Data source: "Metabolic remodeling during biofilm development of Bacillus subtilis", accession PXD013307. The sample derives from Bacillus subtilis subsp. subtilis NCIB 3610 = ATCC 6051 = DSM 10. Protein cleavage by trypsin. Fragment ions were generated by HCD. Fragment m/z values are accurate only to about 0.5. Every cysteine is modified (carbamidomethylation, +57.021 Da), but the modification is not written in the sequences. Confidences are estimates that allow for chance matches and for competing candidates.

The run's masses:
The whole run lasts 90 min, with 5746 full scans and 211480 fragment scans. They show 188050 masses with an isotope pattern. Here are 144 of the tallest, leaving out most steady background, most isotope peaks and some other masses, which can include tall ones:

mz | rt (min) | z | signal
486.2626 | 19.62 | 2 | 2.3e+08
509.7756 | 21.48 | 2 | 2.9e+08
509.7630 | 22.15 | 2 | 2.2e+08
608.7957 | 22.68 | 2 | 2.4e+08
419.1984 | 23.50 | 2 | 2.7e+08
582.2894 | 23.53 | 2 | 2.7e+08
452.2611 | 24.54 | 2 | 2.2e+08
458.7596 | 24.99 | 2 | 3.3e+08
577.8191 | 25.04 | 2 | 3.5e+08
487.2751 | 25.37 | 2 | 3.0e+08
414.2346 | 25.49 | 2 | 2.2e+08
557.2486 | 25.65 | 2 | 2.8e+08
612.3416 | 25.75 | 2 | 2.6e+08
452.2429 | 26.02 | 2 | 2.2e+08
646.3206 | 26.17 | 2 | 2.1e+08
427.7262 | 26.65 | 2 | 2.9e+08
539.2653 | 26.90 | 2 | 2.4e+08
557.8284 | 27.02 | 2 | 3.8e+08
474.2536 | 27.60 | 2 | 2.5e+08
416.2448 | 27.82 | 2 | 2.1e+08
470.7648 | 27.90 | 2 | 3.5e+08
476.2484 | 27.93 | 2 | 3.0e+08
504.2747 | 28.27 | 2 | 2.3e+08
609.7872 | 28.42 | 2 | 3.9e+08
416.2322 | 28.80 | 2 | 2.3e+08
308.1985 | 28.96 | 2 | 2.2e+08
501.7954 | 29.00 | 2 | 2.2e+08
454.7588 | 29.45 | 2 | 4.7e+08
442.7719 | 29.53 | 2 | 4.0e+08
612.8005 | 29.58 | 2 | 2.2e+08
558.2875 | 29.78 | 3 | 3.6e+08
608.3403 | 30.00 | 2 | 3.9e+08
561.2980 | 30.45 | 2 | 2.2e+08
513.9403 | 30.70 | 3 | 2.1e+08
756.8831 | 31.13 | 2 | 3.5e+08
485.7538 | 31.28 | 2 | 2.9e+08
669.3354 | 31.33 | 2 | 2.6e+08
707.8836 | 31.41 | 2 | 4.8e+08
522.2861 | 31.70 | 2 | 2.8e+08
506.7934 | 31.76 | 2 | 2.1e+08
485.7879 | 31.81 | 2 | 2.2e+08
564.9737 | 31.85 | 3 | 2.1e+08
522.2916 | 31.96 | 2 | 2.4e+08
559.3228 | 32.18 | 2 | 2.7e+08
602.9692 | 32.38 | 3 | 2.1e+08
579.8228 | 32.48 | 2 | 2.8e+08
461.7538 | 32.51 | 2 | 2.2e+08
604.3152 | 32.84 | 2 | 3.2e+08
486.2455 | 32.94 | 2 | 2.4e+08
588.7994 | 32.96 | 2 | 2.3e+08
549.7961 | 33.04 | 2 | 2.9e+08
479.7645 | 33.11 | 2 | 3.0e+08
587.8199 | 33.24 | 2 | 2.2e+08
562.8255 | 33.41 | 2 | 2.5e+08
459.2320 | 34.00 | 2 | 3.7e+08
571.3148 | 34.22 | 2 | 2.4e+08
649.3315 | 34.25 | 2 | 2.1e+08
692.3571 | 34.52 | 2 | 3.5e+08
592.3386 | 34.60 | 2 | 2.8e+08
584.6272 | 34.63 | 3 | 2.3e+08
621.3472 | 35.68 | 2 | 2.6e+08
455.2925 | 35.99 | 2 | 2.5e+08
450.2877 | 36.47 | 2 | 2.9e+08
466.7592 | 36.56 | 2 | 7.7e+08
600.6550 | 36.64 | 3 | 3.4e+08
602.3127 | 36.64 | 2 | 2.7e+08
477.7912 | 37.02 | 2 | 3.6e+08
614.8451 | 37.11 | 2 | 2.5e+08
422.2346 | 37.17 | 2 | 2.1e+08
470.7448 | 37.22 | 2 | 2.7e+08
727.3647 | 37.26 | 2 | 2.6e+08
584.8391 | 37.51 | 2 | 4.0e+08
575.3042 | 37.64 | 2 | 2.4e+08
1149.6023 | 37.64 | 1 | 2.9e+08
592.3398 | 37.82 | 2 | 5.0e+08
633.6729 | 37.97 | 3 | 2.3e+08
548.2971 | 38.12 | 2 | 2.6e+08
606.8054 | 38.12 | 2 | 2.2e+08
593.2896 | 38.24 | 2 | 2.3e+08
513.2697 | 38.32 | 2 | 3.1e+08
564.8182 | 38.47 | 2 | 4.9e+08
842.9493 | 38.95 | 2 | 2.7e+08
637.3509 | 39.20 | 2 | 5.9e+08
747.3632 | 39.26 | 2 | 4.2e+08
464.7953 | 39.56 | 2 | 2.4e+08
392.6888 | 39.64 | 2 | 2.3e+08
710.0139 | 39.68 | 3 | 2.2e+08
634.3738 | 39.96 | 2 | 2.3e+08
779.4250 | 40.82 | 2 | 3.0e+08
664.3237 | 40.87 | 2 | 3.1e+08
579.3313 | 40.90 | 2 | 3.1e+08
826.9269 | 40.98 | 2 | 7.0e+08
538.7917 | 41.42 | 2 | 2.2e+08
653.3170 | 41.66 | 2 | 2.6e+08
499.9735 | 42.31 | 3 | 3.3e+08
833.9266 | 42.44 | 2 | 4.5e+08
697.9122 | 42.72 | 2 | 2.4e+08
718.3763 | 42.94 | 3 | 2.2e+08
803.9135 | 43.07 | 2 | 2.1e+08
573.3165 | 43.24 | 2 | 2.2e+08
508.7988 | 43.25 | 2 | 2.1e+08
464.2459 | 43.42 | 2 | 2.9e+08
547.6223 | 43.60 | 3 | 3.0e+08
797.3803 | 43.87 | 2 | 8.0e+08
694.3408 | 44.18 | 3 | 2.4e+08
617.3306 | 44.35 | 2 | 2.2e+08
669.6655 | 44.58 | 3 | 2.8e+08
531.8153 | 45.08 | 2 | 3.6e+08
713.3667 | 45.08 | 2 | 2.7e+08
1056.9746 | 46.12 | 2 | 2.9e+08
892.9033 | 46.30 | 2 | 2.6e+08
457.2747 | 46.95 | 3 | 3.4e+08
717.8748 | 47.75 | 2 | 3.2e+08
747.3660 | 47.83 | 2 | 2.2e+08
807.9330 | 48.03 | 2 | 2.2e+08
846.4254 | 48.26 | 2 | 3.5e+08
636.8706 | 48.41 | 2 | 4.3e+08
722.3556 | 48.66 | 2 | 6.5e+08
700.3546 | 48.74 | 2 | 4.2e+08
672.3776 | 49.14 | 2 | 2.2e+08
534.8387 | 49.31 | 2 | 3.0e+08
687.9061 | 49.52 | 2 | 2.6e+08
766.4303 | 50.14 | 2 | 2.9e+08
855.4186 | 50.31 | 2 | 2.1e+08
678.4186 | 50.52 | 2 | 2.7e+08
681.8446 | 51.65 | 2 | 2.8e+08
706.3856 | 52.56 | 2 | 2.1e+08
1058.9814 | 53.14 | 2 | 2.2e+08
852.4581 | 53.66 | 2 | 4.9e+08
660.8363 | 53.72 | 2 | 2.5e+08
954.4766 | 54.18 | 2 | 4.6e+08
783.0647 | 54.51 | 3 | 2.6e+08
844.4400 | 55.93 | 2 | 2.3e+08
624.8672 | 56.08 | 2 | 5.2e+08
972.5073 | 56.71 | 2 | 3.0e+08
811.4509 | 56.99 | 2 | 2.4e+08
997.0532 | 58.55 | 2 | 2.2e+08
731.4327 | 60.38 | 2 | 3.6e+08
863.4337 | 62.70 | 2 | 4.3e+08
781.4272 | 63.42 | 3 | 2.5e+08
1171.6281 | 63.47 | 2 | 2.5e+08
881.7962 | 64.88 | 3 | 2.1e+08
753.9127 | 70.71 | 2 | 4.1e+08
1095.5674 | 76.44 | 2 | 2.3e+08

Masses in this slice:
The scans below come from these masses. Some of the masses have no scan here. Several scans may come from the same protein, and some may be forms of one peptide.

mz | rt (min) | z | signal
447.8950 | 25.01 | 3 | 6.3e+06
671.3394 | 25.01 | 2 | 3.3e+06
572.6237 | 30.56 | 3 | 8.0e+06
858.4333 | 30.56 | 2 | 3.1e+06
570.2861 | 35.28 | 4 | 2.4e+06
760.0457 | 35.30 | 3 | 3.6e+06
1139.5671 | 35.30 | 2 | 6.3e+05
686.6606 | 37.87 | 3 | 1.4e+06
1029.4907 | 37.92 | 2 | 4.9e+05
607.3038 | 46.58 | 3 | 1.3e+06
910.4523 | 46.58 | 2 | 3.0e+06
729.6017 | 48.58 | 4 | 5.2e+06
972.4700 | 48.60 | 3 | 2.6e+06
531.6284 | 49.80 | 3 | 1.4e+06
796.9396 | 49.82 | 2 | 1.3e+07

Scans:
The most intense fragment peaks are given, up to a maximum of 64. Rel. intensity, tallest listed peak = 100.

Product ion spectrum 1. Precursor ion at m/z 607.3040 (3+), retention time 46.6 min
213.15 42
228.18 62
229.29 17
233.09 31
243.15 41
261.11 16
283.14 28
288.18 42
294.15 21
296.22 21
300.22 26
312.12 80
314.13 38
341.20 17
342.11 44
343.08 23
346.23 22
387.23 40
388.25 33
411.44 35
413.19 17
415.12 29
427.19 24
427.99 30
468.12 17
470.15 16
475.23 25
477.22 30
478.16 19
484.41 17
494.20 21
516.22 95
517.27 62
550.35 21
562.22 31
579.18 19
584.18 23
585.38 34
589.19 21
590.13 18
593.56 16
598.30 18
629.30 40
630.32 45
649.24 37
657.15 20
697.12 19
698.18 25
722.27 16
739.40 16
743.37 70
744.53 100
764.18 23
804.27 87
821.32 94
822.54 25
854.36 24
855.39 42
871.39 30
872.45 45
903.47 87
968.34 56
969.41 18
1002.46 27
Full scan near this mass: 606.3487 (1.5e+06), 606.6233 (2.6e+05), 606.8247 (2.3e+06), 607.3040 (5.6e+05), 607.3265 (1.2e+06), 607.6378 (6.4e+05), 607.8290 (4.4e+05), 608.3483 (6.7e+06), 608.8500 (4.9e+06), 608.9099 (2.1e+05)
Shortlist:
1) GNQIVGAVLFGDSSEGNR - high, 99%
Marked peaks: 283.14 = b3-NH3, 300.22 = b3, 346.23 = y3, 413.19 = b4, 427.19 = b9^2, 475.23 = y4, 494.20 = b5-H2O, 562.22 = y5, 630.32 = b13^2, 649.24 = y6, 722.27 = b8-NH3, 739.40 = b8, 764.18 = y7, 821.32 = y8, 968.34 = y9, 969.41 = y9 iso1

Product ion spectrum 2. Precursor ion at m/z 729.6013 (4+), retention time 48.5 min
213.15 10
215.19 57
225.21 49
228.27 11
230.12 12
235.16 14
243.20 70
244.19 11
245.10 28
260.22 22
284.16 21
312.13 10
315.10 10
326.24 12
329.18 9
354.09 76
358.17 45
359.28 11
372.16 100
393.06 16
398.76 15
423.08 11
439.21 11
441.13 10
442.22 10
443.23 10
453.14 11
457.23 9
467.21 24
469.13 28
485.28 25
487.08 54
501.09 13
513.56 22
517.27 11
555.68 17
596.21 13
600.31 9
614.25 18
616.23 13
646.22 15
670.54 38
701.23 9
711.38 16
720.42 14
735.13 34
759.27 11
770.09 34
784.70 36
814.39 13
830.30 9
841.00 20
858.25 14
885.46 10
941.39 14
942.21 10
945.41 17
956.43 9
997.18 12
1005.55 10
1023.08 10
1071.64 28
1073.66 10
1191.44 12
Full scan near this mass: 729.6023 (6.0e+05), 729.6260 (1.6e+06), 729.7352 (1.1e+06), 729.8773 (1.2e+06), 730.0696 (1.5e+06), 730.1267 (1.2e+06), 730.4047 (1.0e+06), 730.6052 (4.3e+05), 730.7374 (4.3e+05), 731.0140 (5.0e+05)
Shortlist:
1) GIIVNDYMQTEIPHIYAVGECAEHR - fairly high, 90%
Marked peaks: 284.16 = b3, 312.13 = y2, 441.13 = y3, 770.09 = y13^2, 858.25 = y7, 941.39 = y16^2, 1005.55 = y17^2, 1191.44 = y10

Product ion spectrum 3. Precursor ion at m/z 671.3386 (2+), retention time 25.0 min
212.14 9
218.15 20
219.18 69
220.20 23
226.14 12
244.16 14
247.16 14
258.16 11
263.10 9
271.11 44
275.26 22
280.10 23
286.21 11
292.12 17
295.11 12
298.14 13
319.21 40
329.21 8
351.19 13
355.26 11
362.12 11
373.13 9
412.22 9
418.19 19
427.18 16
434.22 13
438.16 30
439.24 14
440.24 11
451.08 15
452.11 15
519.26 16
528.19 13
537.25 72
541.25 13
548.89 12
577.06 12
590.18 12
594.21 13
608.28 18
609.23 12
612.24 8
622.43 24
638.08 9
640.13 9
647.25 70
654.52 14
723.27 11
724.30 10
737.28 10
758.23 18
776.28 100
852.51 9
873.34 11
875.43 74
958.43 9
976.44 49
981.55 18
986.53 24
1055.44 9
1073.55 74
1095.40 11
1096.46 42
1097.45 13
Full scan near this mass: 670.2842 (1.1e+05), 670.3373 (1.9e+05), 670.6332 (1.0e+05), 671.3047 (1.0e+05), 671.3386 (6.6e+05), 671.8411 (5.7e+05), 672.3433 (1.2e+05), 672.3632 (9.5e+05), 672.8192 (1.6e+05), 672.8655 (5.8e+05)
Shortlist:
1) VFDEQDGIYKK - fairly high, 90%
Marked peaks: 219.18 = a2, 247.16 = b2, 258.16 = y2-NH3, 275.26 = y2, 362.12 = b3, 438.16 = y3, 608.28 = y5, 723.27 = y6, 1095.40 = y9

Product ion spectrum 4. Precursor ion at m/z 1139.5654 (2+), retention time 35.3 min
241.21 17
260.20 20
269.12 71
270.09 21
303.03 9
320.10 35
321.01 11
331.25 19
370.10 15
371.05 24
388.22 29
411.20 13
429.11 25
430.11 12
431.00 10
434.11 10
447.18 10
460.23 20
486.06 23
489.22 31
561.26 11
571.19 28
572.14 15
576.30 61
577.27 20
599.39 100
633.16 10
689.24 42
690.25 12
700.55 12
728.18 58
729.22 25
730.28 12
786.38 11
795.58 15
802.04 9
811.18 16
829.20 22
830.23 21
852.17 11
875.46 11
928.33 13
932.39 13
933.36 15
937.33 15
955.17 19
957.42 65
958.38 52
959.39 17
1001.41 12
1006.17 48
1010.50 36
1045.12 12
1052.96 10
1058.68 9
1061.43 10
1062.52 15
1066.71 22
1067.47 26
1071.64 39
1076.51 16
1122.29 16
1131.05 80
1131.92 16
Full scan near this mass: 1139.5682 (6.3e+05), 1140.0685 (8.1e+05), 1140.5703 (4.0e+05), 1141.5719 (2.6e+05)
Shortlist:
1) HMCGIETKPYEGSVLSTQLK - high, 99%
Marked peaks: 260.20 = y2, 269.12 = b2, 388.22 = y3, 429.11 = b3, 486.06 = b4, 489.22 = y4, 571.19 = a5, 576.30 = y5, 577.27 = y5 iso1, 599.39 = b5, 689.24 = y6, 690.25 = y6 iso1, 728.18 = b6, 729.22 = b6 iso1, 829.20 = b7, 875.46 = y8, 932.39 = y9, 957.42 = b8, 1061.43 = y10

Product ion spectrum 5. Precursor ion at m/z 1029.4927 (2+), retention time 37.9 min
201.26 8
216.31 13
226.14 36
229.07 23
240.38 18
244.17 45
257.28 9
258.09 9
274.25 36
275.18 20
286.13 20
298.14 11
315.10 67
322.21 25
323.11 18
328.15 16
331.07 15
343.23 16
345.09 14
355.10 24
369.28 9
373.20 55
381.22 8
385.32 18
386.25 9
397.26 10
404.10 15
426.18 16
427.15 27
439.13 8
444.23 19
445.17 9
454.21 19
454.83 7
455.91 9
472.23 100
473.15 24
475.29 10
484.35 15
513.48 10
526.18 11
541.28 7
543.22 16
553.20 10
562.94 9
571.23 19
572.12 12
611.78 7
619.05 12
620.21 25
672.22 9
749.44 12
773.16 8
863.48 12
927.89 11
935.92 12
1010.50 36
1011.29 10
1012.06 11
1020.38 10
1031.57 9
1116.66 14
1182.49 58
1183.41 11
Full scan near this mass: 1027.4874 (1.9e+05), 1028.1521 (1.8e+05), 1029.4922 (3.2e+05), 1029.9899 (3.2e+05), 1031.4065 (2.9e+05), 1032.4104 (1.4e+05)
Shortlist:
1) VSGVEVFSAGDFNESEEKK - high, 99%
Marked peaks: 226.14 = b3-H2O, 244.17 = b3, 275.18 = y2, 315.10 = a4, 343.23 = b4, 404.10 = y3, 444.23 = a5, 454.21 = b5-H2O, 472.23 = b5, 473.15 = b5 iso1, 543.22 = a6, 553.20 = b6-H2O, 571.23 = b6, 620.21 = y5, 749.44 = y6, 863.48 = y7, 1010.50 = y8, 1020.38 = precursor-H2O^2, 1182.49 = y10, 1183.41 = y10 iso1

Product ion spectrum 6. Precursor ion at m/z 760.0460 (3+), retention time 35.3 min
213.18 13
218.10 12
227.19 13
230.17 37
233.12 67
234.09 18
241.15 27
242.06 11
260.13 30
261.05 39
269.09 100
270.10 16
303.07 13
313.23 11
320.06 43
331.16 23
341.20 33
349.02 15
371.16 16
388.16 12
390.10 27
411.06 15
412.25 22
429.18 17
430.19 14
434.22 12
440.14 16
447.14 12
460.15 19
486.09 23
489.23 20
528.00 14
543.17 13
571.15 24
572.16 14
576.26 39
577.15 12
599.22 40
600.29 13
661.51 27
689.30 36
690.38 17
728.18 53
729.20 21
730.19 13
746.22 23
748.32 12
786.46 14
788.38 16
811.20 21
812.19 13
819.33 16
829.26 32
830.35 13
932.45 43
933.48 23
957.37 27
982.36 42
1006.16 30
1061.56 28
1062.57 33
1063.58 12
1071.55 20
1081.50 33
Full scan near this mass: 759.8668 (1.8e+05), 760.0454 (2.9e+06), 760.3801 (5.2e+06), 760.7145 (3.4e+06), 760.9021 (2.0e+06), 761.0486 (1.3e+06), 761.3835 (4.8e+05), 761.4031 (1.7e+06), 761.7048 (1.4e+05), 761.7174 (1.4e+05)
The same neutral mass as scan 4, at another charge and at about the same time. The peaks in common include scan 4's b8, y2, y3, y4, y5, y6, y9 and y10.
Shortlist:
1) HMCGIETKPYEGSVLSTQLK - high, 99%
Marked peaks: 260.13 = y2, 269.09 = b2, 371.16 = y3-NH3, 388.16 = y3, 411.06 = b3-H2O, 486.09 = b4, 489.23 = y4, 571.15 = a5, 576.26 = y5, 577.15 = y5 iso1, 599.22 = b5, 600.29 = b5 iso1, 661.51 = y12^2, 689.30 = y6, 690.38 = y6 iso1, 728.18 = b6, 729.20 = b6 iso1, 746.22 = b13^2, 786.46 = b14-H2O^2, 788.38 = y7, 829.26 = b7, 830.35 = b7 iso1, 932.45 = y9, 933.48 = y9 iso1, 957.37 = b8, 1061.56 = y10

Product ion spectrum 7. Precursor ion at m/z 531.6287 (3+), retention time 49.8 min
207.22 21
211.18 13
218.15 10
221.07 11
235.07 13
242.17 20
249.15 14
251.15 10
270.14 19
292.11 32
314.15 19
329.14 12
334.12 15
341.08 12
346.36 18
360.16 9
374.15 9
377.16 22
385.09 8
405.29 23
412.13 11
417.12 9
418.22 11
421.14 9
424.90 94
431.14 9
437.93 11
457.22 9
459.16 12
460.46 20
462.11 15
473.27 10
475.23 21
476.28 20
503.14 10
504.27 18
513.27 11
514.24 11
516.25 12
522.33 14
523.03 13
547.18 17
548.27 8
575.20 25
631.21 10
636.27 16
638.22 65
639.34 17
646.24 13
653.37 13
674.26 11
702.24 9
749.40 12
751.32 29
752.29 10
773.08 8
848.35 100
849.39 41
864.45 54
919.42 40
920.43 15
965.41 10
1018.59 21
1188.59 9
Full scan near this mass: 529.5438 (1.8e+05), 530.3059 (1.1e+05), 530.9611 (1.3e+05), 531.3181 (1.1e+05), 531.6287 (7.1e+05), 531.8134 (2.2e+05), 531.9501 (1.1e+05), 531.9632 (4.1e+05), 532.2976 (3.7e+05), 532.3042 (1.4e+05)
Shortlist:
1) GIAYGLVAPLYEQAK - high, 99%
Marked peaks: 218.15 = y2, 242.17 = b3, 405.29 = b4, 424.90 = y7^2, 457.22 = y4-H2O, 460.46 = y8^2, 462.11 = b5, 475.23 = y4, 575.20 = b6, 638.22 = y5, 639.34 = y5 iso1, 674.26 = b7, 751.32 = y6, 752.29 = y6 iso1, 848.35 = y7, 849.39 = y7 iso1, 919.42 = y8, 920.43 = y8 iso1, 1018.59 = y9, 1188.59 = y11

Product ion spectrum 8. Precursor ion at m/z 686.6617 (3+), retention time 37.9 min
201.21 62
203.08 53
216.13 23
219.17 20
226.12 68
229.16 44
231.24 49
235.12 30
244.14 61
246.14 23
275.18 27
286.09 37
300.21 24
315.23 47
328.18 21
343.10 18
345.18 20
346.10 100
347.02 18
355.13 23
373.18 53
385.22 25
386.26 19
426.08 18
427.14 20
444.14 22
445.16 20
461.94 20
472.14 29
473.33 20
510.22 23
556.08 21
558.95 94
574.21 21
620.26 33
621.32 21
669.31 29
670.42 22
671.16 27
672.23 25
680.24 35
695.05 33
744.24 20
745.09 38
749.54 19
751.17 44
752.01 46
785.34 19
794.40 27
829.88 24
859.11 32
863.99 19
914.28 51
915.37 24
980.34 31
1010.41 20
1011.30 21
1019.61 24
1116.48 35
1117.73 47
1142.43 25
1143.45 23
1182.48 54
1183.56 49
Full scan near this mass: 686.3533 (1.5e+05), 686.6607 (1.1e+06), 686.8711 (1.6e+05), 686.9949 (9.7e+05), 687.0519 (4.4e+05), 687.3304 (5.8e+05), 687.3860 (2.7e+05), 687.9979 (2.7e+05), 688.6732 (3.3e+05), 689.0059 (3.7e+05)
Same neutral mass as scan 5, at another charge and at about the same time. Recurring here: that scan's b3, b4, b5, y2, y5, y6, y8 and y10.
Shortlist:
1) VSGVEVFSAGDFNESEEKK - high, 99%
Marked peaks: 216.13 = a3, 226.12 = b3-H2O, 244.14 = b3, 275.18 = y2, 343.10 = b4, 472.14 = b5, 620.26 = y5, 671.16 = y12^2, 744.24 = y13^2, 749.54 = y6, 980.34 = y18^2, 1010.41 = y8, 1182.48 = y10, 1183.56 = y10 iso1

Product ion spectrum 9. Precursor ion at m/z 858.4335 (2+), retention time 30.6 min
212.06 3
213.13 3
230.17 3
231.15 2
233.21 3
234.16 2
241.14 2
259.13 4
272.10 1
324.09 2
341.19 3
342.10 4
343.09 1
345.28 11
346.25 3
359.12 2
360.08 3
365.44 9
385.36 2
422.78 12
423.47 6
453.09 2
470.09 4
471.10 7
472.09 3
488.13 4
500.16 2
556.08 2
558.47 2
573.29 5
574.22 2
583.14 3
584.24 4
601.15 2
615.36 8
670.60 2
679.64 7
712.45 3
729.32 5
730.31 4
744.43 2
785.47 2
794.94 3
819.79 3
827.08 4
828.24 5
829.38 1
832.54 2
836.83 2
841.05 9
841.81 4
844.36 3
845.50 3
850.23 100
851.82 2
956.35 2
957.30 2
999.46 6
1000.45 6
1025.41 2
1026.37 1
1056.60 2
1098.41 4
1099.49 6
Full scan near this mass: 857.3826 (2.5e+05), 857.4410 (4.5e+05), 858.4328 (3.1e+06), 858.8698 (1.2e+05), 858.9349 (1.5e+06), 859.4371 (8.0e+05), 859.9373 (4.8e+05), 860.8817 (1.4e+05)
Shortlist:
1) QTEEIVGDDRVEGLR - high, 99%
Marked peaks: 212.06 = b2-H2O, 213.13 = b2-NH3, 230.17 = b2, 341.19 = b3-H2O, 342.10 = b3-NH3, 345.28 = y3, 422.78 = y7^2, 470.09 = b4-H2O, 471.10 = b4-NH3, 472.09 = b4-NH3 iso1, 488.13 = b4, 583.14 = b5-H2O, 584.24 = b5-NH3, 712.45 = y6-NH3, 850.23 = precursor-NH3^2, 999.46 = y9-NH3, 1098.41 = y10-NH3

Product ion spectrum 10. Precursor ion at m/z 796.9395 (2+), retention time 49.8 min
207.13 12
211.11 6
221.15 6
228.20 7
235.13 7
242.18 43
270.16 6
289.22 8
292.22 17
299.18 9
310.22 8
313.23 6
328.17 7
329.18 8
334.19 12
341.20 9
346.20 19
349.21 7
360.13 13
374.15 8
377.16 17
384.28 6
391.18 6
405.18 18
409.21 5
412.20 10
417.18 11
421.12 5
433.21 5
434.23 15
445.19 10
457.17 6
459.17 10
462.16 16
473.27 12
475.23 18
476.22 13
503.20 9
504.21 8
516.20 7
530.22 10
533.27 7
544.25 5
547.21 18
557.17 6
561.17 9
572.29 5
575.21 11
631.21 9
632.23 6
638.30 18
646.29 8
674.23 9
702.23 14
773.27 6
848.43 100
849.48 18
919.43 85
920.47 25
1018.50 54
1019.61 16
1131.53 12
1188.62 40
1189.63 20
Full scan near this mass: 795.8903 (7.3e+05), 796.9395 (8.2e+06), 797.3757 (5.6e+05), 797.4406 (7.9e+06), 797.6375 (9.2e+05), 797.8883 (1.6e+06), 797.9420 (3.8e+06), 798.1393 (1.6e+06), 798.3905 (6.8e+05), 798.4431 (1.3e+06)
Same neutral mass as scan 7, in a different charge state and at about the same time. The peaks in common include scan 7's b6, b7, y4, y5, y7, y8, y9 and y11.
Shortlist:
1) GIAYGLVAPLYEQAK - high, 99%
Marked peaks: 242.18 = b3, 328.17 = y3-H2O, 329.18 = y3-NH3, 346.20 = y3, 377.16 = a4, 405.18 = b4, 434.23 = a5, 445.19 = b5-NH3, 457.17 = y4-H2O, 462.16 = b5, 475.23 = y4, 547.21 = a6, 575.21 = b6, 638.30 = y5, 674.23 = b7, 848.43 = y7, 849.48 = y7 iso1, 919.43 = y8, 920.47 = y8 iso1, 1018.50 = y9, 1019.61 = y9 iso1, 1131.53 = y10, 1188.62 = y11, 1189.63 = y11 iso1

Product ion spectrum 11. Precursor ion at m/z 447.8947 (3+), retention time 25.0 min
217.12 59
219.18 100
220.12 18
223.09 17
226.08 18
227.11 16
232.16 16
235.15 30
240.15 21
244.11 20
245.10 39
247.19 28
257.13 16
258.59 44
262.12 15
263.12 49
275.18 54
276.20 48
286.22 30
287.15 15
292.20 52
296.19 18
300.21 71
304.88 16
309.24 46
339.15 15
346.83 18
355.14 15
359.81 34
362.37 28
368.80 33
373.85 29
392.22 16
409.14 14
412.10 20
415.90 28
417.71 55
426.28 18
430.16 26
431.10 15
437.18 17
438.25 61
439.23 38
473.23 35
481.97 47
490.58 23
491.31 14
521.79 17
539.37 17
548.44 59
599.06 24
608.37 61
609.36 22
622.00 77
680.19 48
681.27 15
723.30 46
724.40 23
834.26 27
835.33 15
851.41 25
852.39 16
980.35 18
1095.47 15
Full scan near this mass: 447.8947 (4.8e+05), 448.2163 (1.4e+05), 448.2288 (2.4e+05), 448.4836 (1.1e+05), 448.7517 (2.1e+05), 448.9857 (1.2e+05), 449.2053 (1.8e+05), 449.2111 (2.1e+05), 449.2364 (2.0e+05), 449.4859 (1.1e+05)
The same neutral mass as scan 3, in a different charge state and at about the same time. The peaks in common include that scan's b2, y2, y3, y5, y6 and y9.
Shortlist:
1) VFDEQDGIYKK - high, 99%
Marked peaks: 219.18 = a2, 247.19 = b2, 257.13 = y2-H2O, 275.18 = y2, 304.88 = y5^2, 362.37 = y6^2, 426.28 = y7^2, 438.25 = y3, 548.44 = y9^2, 608.37 = y5, 609.36 = y5 iso1, 622.00 = y10^2, 723.30 = y6, 724.40 = y6 iso1, 851.41 = y7, 852.39 = y7 iso1, 980.35 = y8, 1095.47 = y9

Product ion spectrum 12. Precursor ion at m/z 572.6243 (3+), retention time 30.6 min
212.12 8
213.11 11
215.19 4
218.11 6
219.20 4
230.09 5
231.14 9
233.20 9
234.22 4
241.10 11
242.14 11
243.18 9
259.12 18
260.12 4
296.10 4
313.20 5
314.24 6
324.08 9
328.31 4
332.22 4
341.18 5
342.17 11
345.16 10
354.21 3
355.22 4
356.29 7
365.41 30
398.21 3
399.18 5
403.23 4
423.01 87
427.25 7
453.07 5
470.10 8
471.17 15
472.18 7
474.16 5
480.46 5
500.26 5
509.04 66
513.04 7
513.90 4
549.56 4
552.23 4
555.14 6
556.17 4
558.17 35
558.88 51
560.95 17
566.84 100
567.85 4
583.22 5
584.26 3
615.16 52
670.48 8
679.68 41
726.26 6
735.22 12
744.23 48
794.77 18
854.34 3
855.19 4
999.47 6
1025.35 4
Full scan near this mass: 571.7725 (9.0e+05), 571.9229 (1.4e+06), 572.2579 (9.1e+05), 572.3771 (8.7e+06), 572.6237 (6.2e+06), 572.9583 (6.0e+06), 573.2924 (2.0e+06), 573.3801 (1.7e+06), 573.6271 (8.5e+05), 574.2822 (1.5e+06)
The same neutral mass as scan 9, in a different charge state and at about the same time. Shared peaks include scan 9's b2, y3 and y7^2.
Shortlist:
1) QTEEIVGDDRVEGLR - high, 99%
Marked peaks: 212.12 = b2-H2O, 213.11 = b2-NH3, 230.09 = b2, 341.18 = b3-H2O, 342.17 = b3-NH3, 345.16 = y3, 365.41 = y6^2, 423.01 = y7^2, 471.17 = b4-NH3 or y8-H2O^2, 474.16 = y4, 480.46 = y8^2, 509.04 = y9^2, 558.17 = y10^2, 566.84 = precursor-H2O^3, 615.16 = y11^2, 679.68 = y12^2, 735.22 = y13-H2O^2 or y13-NH3^2, 744.23 = y13^2, 794.77 = y14^2

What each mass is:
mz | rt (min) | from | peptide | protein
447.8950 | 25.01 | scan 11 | VFDEQDGIYKK | nasD
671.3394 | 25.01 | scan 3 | VFDEQDGIYKK | nasD
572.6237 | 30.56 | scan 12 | QTEEIVGDDRVEGLR | nasD
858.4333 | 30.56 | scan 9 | QTEEIVGDDRVEGLR | nasD
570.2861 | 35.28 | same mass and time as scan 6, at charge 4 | HMCGIETKPYEGSVLSTQLK | nasD
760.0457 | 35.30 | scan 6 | HMCGIETKPYEGSVLSTQLK | nasD
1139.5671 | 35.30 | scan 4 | HMCGIETKPYEGSVLSTQLK | nasD
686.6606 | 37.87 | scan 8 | VSGVEVFSAGDFNESEEKK | nasD
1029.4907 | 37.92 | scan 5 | VSGVEVFSAGDFNESEEKK | nasD
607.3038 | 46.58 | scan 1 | GNQIVGAVLFGDSSEGNR | nasD
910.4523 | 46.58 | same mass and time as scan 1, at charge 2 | GNQIVGAVLFGDSSEGNR | nasD
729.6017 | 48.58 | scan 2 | GIIVNDYMQTEIPHIYAVGECAEHR | nasD
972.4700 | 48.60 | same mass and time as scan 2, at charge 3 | GIIVNDYMQTEIPHIYAVGECAEHR | nasD
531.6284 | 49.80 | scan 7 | GIAYGLVAPLYEQAK | nasD
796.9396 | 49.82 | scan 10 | GIAYGLVAPLYEQAK | nasD

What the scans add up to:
- Scans 1, 2, 3, 4, 5, 6, 7, 8, 9, 10, 11 and 12: 7 peptides of Nitrite reductase [NAD(P)H] (nasD, P42435). These scans cover residues 209-223, 258-297, 302-340, 344-354 and 359-376 of its 805 residues.